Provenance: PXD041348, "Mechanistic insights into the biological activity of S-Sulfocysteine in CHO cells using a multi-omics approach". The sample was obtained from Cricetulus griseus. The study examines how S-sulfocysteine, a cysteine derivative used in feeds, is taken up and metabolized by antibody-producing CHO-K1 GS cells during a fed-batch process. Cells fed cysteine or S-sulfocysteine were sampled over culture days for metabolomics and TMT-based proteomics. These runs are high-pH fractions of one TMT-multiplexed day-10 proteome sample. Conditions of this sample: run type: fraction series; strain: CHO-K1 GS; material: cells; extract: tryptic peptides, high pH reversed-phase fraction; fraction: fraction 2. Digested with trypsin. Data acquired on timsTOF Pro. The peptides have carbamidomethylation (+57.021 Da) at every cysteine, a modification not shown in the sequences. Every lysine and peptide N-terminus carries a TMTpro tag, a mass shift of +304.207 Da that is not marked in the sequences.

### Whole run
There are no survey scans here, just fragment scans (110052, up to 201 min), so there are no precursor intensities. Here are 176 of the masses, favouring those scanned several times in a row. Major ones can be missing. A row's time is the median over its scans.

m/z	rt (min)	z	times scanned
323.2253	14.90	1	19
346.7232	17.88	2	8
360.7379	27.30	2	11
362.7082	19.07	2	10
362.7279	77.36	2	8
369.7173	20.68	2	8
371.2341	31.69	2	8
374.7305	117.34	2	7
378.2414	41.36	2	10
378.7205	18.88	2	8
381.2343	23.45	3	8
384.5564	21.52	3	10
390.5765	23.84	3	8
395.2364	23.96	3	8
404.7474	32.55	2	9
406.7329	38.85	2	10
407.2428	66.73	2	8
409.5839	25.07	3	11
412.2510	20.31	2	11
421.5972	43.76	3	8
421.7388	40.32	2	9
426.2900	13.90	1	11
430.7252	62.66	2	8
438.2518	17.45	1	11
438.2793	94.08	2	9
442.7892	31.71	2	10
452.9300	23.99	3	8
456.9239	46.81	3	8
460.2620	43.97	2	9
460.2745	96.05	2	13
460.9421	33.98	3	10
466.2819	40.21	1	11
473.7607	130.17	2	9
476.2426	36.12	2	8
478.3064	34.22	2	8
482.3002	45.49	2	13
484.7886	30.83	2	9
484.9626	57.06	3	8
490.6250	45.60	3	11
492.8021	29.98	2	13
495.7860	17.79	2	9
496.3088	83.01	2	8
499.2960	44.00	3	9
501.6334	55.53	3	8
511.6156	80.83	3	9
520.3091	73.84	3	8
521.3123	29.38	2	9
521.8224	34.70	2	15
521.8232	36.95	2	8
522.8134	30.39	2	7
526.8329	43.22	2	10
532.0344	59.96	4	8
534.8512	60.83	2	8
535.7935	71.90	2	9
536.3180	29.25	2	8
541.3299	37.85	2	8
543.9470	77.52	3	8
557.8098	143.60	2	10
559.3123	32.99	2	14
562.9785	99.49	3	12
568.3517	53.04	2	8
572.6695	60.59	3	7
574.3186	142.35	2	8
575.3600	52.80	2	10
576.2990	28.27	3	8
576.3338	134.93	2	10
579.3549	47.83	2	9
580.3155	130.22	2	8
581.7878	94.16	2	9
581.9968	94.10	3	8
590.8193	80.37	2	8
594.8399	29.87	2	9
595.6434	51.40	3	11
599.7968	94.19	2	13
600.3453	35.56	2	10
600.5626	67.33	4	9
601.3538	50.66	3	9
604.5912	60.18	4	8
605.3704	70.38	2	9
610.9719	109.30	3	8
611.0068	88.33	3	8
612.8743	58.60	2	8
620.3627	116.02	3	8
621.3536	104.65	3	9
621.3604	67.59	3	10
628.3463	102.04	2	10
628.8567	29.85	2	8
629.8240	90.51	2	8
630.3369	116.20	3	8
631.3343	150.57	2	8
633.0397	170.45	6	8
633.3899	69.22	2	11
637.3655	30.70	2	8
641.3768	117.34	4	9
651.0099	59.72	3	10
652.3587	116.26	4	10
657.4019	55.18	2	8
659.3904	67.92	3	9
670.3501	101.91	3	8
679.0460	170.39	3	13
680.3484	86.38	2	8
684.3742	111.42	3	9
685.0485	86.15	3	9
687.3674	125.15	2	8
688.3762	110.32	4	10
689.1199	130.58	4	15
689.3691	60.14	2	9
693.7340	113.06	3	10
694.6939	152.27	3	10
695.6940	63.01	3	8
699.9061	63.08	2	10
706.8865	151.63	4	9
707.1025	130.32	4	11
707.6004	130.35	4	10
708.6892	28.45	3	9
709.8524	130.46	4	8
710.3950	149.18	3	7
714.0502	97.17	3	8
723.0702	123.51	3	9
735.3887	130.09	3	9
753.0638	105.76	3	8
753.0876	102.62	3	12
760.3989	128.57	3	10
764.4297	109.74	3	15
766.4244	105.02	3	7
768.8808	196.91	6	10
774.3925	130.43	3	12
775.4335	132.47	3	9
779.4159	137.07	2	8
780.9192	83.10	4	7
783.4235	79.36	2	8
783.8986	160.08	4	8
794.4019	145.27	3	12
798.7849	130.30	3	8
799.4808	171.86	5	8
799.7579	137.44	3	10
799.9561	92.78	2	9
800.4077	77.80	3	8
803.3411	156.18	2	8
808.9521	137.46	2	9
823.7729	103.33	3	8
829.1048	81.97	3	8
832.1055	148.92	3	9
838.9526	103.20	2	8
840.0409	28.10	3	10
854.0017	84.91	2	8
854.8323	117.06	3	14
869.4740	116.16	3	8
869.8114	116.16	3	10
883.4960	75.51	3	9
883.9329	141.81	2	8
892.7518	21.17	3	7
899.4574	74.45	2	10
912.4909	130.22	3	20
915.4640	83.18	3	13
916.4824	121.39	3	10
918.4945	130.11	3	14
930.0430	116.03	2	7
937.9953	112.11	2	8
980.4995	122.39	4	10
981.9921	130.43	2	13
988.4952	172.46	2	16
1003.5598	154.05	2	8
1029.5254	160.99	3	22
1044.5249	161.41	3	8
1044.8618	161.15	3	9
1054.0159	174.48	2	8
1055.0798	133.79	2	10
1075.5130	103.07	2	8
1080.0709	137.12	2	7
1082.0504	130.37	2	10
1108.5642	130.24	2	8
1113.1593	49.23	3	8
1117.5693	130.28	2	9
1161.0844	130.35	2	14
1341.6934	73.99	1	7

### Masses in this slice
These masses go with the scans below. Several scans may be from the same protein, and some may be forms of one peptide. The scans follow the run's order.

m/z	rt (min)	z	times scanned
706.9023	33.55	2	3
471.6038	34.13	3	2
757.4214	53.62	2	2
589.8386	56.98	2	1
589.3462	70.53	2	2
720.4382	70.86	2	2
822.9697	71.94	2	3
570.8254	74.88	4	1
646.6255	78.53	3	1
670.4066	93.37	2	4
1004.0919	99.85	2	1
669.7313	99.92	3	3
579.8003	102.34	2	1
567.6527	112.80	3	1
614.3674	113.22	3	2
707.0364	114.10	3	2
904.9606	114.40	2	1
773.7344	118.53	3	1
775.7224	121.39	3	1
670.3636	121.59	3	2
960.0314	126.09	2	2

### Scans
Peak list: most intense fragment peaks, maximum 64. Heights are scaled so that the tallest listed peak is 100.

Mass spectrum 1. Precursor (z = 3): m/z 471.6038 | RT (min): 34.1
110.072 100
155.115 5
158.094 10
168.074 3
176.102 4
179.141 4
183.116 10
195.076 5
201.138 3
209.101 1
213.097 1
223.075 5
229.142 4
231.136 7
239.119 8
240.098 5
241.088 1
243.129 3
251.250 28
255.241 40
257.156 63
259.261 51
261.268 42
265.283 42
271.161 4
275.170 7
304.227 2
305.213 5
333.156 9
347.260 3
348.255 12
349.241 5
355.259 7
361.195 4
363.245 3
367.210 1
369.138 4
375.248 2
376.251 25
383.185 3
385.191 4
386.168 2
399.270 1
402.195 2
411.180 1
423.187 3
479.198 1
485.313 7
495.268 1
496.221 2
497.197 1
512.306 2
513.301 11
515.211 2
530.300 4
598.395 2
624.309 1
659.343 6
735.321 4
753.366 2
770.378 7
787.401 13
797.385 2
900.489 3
Explained peaks: 530.300 = y_4, 659.343 = y_5 +E, 787.401 = y_6 +Q, 900.489 = y_7 +I, 376.251 = b_1 +A, 513.301 = b_2 +H, 257.156 = b_2^2, 158.094 = y_1-17, 770.378 = y_6-17, 348.255 = a_1, 485.313 = a_2, 598.395 = a_3, 110.072 = immonium H, 305.213 = intact tag
Call: AHIQEQQVR, very likely, 95%
From: Bone marrow stromal antigen 2 (Bst2, Q6WRU0)

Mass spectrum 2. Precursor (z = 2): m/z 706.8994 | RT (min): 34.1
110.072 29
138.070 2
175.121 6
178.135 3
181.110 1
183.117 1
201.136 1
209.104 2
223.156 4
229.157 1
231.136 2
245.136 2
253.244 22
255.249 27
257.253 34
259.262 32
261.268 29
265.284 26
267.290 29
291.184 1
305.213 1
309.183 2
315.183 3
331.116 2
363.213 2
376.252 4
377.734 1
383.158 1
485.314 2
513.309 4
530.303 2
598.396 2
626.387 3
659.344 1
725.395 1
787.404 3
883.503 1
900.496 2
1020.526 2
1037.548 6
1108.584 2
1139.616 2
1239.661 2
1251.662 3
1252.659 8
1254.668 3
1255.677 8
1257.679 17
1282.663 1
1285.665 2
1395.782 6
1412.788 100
The same neutral mass as scan 1, in a different charge state and at about the same time. Recurring here: that scan's b_1, b_2, y_4, y_5, y_6 and y_7.
Explained peaks: 175.121 = y_1 +R, 530.303 = y_4 +QQV, 659.344 = y_5 +E, 787.404 = y_6 +Q, 900.496 = y_7 +I, 1037.548 = y_8 +H, 376.252 = b_1 +A, 513.309 = b_2 +H, 626.387 = b_3 +I, 377.734 = b_4^2 +Q, 883.503 = b_5 +E, 1139.616 = b_7 +QQ, 1020.526 = y_8-17, 485.314 = a_2, 598.396 = a_3, 1412.788 = parent, 110.072 = immonium H, 305.213 = intact tag
Call: AHIQEQQVR, near certain, 99%
From: Bone marrow stromal antigen 2 (Bst2, Q6WRU0)

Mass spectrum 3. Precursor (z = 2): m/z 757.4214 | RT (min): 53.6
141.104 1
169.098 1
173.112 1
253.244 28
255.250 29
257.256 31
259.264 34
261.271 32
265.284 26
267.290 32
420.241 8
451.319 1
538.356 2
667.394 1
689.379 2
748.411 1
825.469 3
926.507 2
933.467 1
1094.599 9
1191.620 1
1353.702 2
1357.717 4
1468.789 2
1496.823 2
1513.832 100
Explained peaks: 451.319 = y_1 +K, 538.356 = y_2 +S, 667.394 = y_3 +E, 825.469 = y_5 +GT, 926.507 = y_6 +T, 1094.599 = y_8 +PA, 420.241 = b_1 +D, 689.379 = b_4 +PAT, 748.411 = parent-18^2, 1513.832 = parent
Call: DPATGTESK, very likely, 90%
From: Minor histocompatibility antigen H13 (I79_008888, G3HEA9)

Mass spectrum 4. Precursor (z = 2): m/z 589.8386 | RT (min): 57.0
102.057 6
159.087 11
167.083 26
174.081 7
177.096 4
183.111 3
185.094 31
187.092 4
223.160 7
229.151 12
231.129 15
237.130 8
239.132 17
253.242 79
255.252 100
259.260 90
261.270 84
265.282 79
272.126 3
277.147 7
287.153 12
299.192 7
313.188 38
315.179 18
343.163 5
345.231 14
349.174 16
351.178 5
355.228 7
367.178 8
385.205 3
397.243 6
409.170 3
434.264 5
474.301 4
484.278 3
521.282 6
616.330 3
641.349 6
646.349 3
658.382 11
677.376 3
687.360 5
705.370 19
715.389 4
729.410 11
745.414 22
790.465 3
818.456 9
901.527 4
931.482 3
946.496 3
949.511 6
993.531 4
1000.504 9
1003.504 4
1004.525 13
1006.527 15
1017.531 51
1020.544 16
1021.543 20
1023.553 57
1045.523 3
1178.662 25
Explained peaks: 474.301 = y_4, 658.382 = y_6 +PS, 745.414 = y_7 +S, 434.264 = b_1 +E, 521.282 = b_2 +S, 705.370 = b_4 +PS, 818.456 = b_5 +L, 641.349 = y_6-17, 687.360 = b_4-18, 677.376 = a_4, 1178.662 = parent
Call: ESPSLVSR, very likely, 90%
From: Ataxin 2-like (A0A8C2MF26)

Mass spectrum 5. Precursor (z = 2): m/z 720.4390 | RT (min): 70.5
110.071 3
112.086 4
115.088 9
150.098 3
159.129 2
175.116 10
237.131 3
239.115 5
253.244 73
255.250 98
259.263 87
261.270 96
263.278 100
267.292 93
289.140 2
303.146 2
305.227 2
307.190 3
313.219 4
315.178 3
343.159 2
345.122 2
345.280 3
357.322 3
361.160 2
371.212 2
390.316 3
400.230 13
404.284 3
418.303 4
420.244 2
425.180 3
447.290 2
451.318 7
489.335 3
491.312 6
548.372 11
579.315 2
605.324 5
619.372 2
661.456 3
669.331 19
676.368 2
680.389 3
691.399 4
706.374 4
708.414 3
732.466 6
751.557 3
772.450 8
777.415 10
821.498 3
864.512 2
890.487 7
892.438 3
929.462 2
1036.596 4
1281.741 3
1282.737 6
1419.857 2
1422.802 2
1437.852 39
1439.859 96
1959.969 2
Explained peaks: 451.318 = y_1 +K, 708.414 = y_3 +QE, 821.498 = y_4 +I, 1036.596 = y_6 +SQ, 404.284 = b_1 +V, 491.312 = b_2 +S, 619.372 = b_3 +Q, 732.466 = b_4 +I, 691.399 = y_3-17, 1439.859 = parent
Call: VSQIQEK, very likely, 90%
From: Bone marrow stromal antigen 2 (Bst2, Q6WRU0)

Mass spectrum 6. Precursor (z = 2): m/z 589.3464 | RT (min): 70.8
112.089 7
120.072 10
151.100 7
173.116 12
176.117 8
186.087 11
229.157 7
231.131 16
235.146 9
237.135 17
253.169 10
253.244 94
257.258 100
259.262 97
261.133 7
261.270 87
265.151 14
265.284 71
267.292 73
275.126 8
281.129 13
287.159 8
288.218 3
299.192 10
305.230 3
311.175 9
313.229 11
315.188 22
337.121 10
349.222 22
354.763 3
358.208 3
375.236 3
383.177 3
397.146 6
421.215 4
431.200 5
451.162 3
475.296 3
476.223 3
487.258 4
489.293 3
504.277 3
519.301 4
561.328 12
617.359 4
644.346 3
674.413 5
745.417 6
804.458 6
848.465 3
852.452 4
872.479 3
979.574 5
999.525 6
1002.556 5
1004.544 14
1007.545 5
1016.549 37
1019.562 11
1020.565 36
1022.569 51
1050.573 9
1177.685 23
Explained peaks: 375.236 = y_3 +SLR, 504.277 = y_4 +E, 617.359 = y_5 +L, 745.417 = y_7 +GA, 561.328 = b_3 +QGA, 674.413 = b_4 +L, 358.208 = y_3-17, 872.479 = b_6-18, 1177.685 = parent
Call: QGALESLR, very likely, 90%
From: Interferon-related developmental regulator 2 (Ifrd2, A0A8C2LXX2)

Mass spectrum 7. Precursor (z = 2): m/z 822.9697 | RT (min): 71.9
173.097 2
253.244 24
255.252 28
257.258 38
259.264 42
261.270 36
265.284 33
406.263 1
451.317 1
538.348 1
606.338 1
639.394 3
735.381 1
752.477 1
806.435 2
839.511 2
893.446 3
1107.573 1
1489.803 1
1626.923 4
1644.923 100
Explained peaks: 451.317 = y_1 +K, 538.348 = y_2 +S, 639.394 = y_3 +T, 752.477 = y_4 +I, 839.511 = y_5 +S, 406.263 = b_1 +T, 606.338 = b_3 +AE, 735.381 = b_4 +E, 893.446 = b_6 +AS, 1107.573 = b_8 +IT, 1644.923 = parent
Call: TAEEASITSK, very likely, 90%
From: Bone marrow stromal antigen 2 (Bst2, Q6WRU0)

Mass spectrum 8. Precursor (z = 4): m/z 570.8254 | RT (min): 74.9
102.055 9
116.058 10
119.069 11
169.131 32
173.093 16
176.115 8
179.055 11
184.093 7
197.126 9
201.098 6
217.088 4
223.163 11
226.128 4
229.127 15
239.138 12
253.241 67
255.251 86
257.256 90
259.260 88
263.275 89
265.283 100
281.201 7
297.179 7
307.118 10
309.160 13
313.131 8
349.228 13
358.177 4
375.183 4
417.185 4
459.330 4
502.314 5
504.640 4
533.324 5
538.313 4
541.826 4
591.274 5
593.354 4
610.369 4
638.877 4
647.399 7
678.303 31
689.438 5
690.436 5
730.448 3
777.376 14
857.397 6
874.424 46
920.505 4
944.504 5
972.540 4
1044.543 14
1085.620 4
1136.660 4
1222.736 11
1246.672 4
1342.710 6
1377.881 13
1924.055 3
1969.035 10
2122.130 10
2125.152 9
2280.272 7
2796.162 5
Explained peaks: 591.274 = y_5, 678.303 = y_6 +S, 777.376 = y_7 +V, 874.424 = y_8 +P, 1044.543 = y_10 +GI, 689.438 = b_3 +RLD, 647.399 = b_6^2 +KDG, 358.177 = y_3-17, 857.397 = y_8-17, 610.369 = b_5-17^2, 638.877 = b_6-17^2, 102.055 = immonium E
Call: RLDKDGIPVSSEAER, very likely, 90%
From: Endoplasmic reticulum-Golgi intermediate compartment protein (Ergic3, G3HAQ9)

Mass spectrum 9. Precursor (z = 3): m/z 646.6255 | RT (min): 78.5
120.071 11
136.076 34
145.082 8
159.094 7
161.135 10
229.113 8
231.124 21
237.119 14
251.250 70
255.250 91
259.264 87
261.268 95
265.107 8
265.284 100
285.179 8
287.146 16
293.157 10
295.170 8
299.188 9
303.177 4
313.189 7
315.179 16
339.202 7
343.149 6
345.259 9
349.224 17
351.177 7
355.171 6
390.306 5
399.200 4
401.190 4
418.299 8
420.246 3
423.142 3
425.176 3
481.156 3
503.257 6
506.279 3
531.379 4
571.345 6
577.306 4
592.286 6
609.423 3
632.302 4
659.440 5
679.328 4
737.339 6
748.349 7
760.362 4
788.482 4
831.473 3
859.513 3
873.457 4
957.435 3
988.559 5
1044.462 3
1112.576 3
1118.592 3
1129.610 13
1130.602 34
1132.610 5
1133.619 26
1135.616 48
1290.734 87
Explained peaks: 506.279 = y_4, 577.306 = y_5 +A, 737.339 = y_6 +C, 957.435 = y_8 +GY, 1044.462 = y_9 +S, 420.246 = b_1 +D, 592.286 = b_3 +GD, 679.328 = b_4 +S, 748.349 = b_5-18, 136.076 = immonium Y
Call: DGDSSQSGYCAMLSR, very likely, 90%
From: Complex I intermediate-associated protein 30, mitochondrial (Ndufaf1, G3H103)

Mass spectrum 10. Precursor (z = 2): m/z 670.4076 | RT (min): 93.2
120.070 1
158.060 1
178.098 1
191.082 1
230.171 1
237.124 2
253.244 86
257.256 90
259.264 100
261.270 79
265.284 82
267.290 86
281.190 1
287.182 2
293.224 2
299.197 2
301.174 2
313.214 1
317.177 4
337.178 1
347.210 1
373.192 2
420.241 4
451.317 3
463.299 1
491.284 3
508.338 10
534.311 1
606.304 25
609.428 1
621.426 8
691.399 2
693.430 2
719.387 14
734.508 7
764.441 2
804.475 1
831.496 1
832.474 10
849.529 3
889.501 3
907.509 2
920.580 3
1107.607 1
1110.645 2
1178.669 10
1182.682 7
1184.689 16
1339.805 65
Explained peaks: 451.317 = y_1 +K, 508.338 = y_2 +G, 621.426 = y_3 +L, 734.508 = y_4 +I, 849.529 = y_5 +D, 920.580 = y_6 +A, 420.241 = b_1 +D, 491.284 = b_2 +A, 606.304 = b_3 +D, 719.387 = b_4 +I, 832.474 = b_5 +L, 889.501 = b_6 +G, 804.475 = a_5, 1339.805 = parent
Call: DADILGK, very likely, 85%; anything else, long shot, 15%
From: 10 kDa heat shock protein, mitochondrial (H671_2g6480, A0A061ID29)

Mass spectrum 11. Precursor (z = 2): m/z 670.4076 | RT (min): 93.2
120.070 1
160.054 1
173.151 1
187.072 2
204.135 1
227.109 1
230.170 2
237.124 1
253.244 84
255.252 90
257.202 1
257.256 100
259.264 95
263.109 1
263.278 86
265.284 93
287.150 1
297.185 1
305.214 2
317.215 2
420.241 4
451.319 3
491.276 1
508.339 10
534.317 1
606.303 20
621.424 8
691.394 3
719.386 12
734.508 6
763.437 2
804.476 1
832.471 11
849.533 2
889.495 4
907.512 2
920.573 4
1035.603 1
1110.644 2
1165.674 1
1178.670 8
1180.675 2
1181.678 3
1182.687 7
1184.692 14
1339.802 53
The same precursor as scan 10 and at about the same time. The peaks in common include that scan's b_5, b_6, y_1, y_2, y_3, y_4, y_5 and y_6.
Explained peaks: 451.319 = y_1 +K, 508.339 = y_2 +G, 621.424 = y_3 +L, 734.508 = y_4 +I, 849.533 = y_5 +D, 920.573 = y_6 +A, 420.241 = b_1 +D, 491.276 = b_2 +A, 606.303 = b_3 +D, 719.386 = b_4 +I, 832.471 = b_5 +L, 889.495 = b_6 +G, 691.394 = a_4, 804.476 = a_5, 1339.802 = parent, 305.214 = intact tag
Call: DADILGK, very likely, 90%
From: 10 kDa heat shock protein, mitochondrial (H671_2g6480, A0A061ID29)

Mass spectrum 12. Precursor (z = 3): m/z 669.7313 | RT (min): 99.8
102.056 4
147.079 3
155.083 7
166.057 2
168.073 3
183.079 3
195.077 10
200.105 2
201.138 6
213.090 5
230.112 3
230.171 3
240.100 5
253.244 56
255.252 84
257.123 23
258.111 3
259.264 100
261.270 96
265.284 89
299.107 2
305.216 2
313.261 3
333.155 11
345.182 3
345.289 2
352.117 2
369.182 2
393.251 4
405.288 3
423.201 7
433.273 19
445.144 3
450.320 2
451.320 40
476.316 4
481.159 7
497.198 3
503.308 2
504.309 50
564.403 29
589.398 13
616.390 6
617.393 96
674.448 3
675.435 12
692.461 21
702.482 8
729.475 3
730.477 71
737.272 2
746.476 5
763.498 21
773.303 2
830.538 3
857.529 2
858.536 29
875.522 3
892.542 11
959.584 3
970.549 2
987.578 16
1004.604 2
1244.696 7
Explained peaks: 451.320 = y_1 +K, 564.403 = y_2 +I, 692.461 = y_3 +Q, 763.498 = y_4 +A, 892.542 = y_5 +E, 433.273 = b_1 +Q, 504.309 = b_2 +A, 617.393 = b_3 +L, 730.477 = b_4 +I, 858.536 = b_5 +Q, 987.578 = b_6 +E, 674.448 = y_3-18, 675.435 = y_3-17, 746.476 = y_4-17, 875.522 = y_5-17, 970.549 = b_6-17, 476.316 = a_2, 589.398 = a_3, 702.482 = a_4, 830.538 = a_5, 959.584 = a_6, 102.056 = immonium E, 305.216 = intact tag
Call: QALIQEQEAQIK, near certain, 99%
From: Bone marrow stromal antigen 2 (Bst2, Q6WRU0)

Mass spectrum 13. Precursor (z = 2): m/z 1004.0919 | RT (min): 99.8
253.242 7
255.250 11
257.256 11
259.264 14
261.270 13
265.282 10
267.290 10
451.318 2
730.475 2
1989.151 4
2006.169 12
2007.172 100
Explained peaks: 451.318 = y_1 +K, 730.475 = b_4, 2007.172 = parent
Call: QALIQEQEAQIK, toss-up, 60%; anything else, toss-up, 40%
From: Bone marrow stromal antigen 2 (Bst2, Q6WRU0), if the peptide is right

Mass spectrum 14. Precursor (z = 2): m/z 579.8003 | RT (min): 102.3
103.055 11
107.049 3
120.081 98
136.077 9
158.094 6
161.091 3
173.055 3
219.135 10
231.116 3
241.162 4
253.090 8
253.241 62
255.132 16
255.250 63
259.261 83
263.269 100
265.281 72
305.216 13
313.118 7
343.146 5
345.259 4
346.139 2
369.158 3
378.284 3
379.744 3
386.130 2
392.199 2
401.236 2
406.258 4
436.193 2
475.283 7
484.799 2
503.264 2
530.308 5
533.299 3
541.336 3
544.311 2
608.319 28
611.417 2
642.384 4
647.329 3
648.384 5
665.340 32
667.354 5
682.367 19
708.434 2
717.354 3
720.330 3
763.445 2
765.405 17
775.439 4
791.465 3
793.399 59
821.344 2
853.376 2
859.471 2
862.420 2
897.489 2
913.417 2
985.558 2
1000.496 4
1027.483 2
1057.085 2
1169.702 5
Explained peaks: 219.135 = y_2 +SL, 406.258 = b_1 +T, 608.319 = b_3 +SD, 665.340 = b_4 +G, 793.399 = b_5 +Q, 1027.483 = b_7 +FS, 475.283 = b_2-18, 647.329 = b_4-18, 765.405 = a_5, 120.081 = immonium F, 305.216 = intact tag
Call: TSDGQFSL, near certain, 98%
From: Zinc finger protein 740 (Znf740, A0A9J7K2B7)

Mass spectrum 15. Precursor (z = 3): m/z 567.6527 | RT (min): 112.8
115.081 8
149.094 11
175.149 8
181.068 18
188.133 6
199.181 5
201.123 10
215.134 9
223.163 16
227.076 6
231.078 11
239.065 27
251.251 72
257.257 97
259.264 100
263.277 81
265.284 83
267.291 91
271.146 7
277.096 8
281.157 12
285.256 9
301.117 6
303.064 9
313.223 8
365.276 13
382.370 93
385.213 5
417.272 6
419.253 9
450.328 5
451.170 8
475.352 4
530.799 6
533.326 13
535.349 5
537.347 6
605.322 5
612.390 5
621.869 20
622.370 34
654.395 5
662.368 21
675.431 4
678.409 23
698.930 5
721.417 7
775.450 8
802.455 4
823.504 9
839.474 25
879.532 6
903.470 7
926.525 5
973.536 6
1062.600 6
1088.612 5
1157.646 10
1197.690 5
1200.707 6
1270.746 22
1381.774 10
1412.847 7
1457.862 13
Explained peaks: 533.326 = b_2 +DL, 662.368 = b_3 +E, 775.450 = b_4 +I, 530.799 = b_6^2 +ER, 1157.646 = b_7 +P, 1270.746 = b_8 +I, 301.117 = y_3-17
Call: DLEIERPILGQN, toss-up, 50%; anything else, toss-up, 50%
From: Protein NDRG3 (LOC100754366, A0A9J7G7Z1), if the peptide is right

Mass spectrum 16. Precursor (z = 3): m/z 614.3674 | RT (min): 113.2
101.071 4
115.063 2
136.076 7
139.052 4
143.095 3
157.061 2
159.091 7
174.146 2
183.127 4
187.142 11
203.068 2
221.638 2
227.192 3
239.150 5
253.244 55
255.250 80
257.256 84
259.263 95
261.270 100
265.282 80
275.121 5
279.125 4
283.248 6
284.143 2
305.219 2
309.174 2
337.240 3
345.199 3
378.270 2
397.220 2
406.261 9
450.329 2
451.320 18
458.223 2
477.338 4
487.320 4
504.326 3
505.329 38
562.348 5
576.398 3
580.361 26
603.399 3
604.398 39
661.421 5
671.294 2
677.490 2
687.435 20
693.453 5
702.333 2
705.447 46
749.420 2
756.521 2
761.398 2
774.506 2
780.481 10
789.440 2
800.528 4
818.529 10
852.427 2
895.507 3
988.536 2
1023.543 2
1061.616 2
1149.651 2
Explained peaks: 451.320 = y_1 +K, 580.361 = y_2 +E, 693.453 = y_3 +L, 780.481 = y_4 +S, 895.507 = y_5 +D, 406.261 = b_1 +T, 505.329 = b_2 +V, 604.398 = b_3 +V, 705.447 = b_4 +T, 818.529 = b_5 +L, 1061.616 = b_7 +QD, 562.348 = y_2-18, 487.320 = b_2-18, 687.435 = b_4-18, 800.528 = b_5-18, 378.270 = a_1, 477.338 = a_2, 576.398 = a_3, 458.223 = int TLQD, 101.071 = immonium Q
Call: TVVTLQDSLEK, near certain, 99%
From: Bone marrow stromal antigen 2 (Bst2, Q6WRU0)

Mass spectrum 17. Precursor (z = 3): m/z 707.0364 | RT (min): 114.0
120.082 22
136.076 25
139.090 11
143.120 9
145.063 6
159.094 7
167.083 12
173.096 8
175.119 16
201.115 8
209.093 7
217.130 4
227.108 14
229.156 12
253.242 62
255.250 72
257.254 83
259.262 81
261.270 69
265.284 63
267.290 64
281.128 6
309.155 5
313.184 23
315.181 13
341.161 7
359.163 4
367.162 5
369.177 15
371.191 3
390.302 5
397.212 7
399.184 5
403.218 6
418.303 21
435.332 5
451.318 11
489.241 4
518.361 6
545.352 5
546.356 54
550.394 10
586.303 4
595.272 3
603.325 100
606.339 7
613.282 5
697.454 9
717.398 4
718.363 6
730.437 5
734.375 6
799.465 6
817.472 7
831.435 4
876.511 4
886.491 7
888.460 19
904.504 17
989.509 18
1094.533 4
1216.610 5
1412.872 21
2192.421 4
Explained peaks: 175.119 = y_1 +R, 603.325 = y_5, 718.363 = y_6 +D, 831.435 = y_7 +L, 888.460 = y_8 +G, 989.509 = y_9 +T, 418.303 = b_1 +L, 546.356 = b_2 +Q, 730.437 = b_4 +PS, 817.472 = b_5 +S, 904.504 = b_6 +S, 489.241 = y_4-17, 586.303 = y_5-17, 799.465 = b_5-18, 886.491 = b_6-18, 390.302 = a_1, 518.361 = a_2, 876.511 = a_6, 613.282 = int PETGLD, 120.082 = immonium F
Call: LQPSSSPETGLDPFPSR, near certain, 99%
From: Ataxin 2-like (A0A8C2MF26)

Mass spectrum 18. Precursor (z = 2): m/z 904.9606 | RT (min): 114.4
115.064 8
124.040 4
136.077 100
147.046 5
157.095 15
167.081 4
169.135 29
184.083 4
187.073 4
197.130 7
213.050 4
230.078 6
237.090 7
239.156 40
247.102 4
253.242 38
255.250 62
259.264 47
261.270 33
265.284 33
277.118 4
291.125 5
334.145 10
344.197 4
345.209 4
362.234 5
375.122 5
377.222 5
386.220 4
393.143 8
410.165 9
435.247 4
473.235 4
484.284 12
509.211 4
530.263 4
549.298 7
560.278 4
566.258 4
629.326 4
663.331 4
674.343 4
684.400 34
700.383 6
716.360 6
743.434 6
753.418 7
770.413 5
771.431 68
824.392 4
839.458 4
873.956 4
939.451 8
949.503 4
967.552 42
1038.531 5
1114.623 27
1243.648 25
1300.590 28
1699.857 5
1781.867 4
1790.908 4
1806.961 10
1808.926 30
Explained peaks: 247.102 = y_2 +NN, 410.165 = y_3 +Y, 566.258 = y_5 +GV, 362.234 = b_1 +G, 684.400 = b_4 +PPQ, 771.431 = b_5 +S, 967.552 = b_7 +PV, 1114.623 = b_8 +F, 1243.648 = b_9 +E, 230.078 = y_2-17, 393.143 = y_3-17, 753.418 = b_5-18, 743.434 = a_5, 344.197 = int PVF, 530.263 = int PVFEG, 629.326 = int PVFEGV, 136.077 = immonium Y
Call: GPPQSPVFEGVYNN, near certain, 99%
From: Ataxin 2-like (A0A8C2MF26)

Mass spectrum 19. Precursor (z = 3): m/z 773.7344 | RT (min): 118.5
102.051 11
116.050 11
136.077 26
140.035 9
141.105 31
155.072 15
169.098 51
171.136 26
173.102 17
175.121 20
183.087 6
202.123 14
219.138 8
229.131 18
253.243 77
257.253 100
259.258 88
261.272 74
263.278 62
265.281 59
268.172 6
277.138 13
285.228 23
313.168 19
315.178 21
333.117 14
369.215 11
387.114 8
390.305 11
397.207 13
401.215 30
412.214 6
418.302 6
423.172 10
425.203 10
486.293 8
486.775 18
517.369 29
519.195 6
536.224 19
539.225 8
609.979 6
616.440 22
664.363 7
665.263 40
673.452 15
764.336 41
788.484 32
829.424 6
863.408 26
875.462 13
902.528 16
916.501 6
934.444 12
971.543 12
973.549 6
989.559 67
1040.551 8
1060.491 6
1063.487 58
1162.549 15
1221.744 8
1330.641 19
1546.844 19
Explained peaks: 175.121 = y_1 +R, 536.224 = y_4 +CNS, 665.263 = y_5 +E, 764.336 = y_6 +V, 863.408 = y_7 +V, 934.444 = y_8 +A, 1063.487 = y_9 +E, 1162.549 = y_10 +V, 1330.641 = y_12 +PA, 418.302 = b_1 +L, 517.369 = b_2 +V, 616.440 = b_3 +V, 673.452 = b_4 +G, 788.484 = b_5 +D, 902.528 = b_6 +N, 989.559 = b_7 +S, 519.195 = y_4-17, 971.543 = b_7-18, 390.305 = a_1, 397.207 = int PAVE
Call: LVVGDNSPAVEAVVECNSR, near certain, 99%
From: Protein NDRG3 (LOC100754366, A0A9J7G7Z1)

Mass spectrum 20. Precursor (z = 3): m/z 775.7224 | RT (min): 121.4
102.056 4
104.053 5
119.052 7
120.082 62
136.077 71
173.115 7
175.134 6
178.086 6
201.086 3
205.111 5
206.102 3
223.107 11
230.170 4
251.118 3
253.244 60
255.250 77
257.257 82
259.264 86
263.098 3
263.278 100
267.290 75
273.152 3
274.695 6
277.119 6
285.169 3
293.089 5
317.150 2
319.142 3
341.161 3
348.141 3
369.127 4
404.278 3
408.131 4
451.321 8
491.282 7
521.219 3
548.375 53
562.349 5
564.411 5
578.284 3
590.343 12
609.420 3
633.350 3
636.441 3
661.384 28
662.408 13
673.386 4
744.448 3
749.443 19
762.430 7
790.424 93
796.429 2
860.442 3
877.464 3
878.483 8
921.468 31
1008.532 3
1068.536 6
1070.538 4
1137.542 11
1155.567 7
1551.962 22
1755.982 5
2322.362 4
Explained peaks: 451.321 = y_1 +K, 548.375 = y_2 +P, 274.695 = y_2^2, 662.408 = y_3 +N, 749.443 = y_4 +S, 878.483 = y_5 +E, 491.282 = b_2 +GE, 590.343 = b_3 +V, 661.384 = b_4 +A, 790.424 = b_5 +E, 921.468 = b_6 +M, 1068.536 = b_7 +F, 1155.567 = b_8 +S, 1137.542 = b_8-18, 562.349 = a_3, 762.430 = a_5, 201.086 = int AE, 102.056 = immonium E, 104.053 = immonium M, 120.082 = immonium F, 136.077 = immonium Y
Call: GEVAEMFSYEESNPK, near certain, 99%
From: Minor histocompatibility antigen H13 (I79_008888, G3HEA9)

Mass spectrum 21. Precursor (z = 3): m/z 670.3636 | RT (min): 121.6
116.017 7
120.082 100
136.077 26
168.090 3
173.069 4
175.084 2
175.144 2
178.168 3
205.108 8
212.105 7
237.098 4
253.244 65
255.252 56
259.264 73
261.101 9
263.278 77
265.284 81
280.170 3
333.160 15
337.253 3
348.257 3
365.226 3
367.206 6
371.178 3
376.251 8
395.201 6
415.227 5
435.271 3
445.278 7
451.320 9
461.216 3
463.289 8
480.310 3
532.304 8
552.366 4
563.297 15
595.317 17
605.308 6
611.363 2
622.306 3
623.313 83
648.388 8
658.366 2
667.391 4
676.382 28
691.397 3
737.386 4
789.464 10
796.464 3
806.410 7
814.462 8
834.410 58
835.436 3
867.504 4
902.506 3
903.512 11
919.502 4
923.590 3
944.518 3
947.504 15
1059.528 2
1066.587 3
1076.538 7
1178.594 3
Explained peaks: 451.320 = y_1 +K, 552.366 = y_2 +T, 667.391 = y_3 +D, 814.462 = y_4 +F, 563.297 = b_2 +EE, 676.382 = b_3 +I, 789.464 = b_4 +I, 903.512 = b_5 +N, 1066.587 = b_6 +Y, 658.366 = b_3-18, 1178.594 = b_7-17, 648.388 = a_3, 120.082 = immonium F, 136.077 = immonium Y
Call: EEIINYEFDTK, near certain, 99%
From: Minor histocompatibility antigen H13 (I79_008888, G3HEA9)

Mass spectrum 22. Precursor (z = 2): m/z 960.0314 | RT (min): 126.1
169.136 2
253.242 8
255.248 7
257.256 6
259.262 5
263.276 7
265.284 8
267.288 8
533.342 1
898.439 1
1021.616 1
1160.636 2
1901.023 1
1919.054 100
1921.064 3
Explained peaks: none made
Call: no reliable match

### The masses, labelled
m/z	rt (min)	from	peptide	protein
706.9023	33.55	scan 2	AHIQEQQVR	Bst2
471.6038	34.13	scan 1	AHIQEQQVR	Bst2
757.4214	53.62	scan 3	DPATGTESK	Minor histocompatibility antigen H13 (G3HEA9)
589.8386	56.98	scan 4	ESPSLVSR	Ataxin 2-like (A0A8C2MF26)
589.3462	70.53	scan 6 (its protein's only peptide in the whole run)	QGALESLR	Ifrd2 (rests on one peptide)
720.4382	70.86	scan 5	VSQIQEK	Bst2
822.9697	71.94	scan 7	TAEEASITSK	Bst2
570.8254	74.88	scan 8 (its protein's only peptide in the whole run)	RLDKDGIPVSSEAER	Ergic3 (rests on one peptide)
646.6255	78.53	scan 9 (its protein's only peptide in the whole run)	DGDSSQSGYCAMLSR	Ndufaf1 (rests on one peptide)
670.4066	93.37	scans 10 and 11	DADILGK	10 kDa heat shock protein, mitochondrial (A0A061ID29)
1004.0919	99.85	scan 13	QALIQEQEAQIK (uncertain)	Bst2, if the peptide is right
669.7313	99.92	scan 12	QALIQEQEAQIK	Bst2
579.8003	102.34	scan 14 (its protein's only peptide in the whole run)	TSDGQFSL	Znf740 (rests on one peptide)
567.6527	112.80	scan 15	DLEIERPILGQN (only a guess)	Protein NDRG3 (A0A9J7G7Z1), if the peptide is right
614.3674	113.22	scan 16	TVVTLQDSLEK	Bst2
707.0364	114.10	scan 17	LQPSSSPETGLDPFPSR	Ataxin 2-like (A0A8C2MF26)
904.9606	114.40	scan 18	GPPQSPVFEGVYNN	Ataxin 2-like (A0A8C2MF26)
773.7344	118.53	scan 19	LVVGDNSPAVEAVVECNSR	Protein NDRG3 (A0A9J7G7Z1)
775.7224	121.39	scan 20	GEVAEMFSYEESNPK	Minor histocompatibility antigen H13 (G3HEA9)
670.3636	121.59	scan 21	EEIINYEFDTK	Minor histocompatibility antigen H13 (G3HEA9)
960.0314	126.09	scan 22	unknown	-

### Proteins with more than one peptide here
- Scans 1, 2, 5, 7, 12 and 16: 5 peptides of Bone marrow stromal antigen 2 (Bst2, Q6WRU0). These scans cover residues 95-105, 107-125, 143-151 and 171-180 of its 203 residues. Scan 13 may belong here too.
- Scans 3, 20 and 21: 3 peptides of Minor histocompatibility antigen H13 (I79_008888, G3HEA9). These scans cover residues 110-120 and 297-320 of its 337 residues.
- Scans 4, 17 and 18: 3 peptides of Ataxin 2-like (A0A8C2MF26). These scans cover residues 19-32, 250-257 and 471-487 of its 994 residues.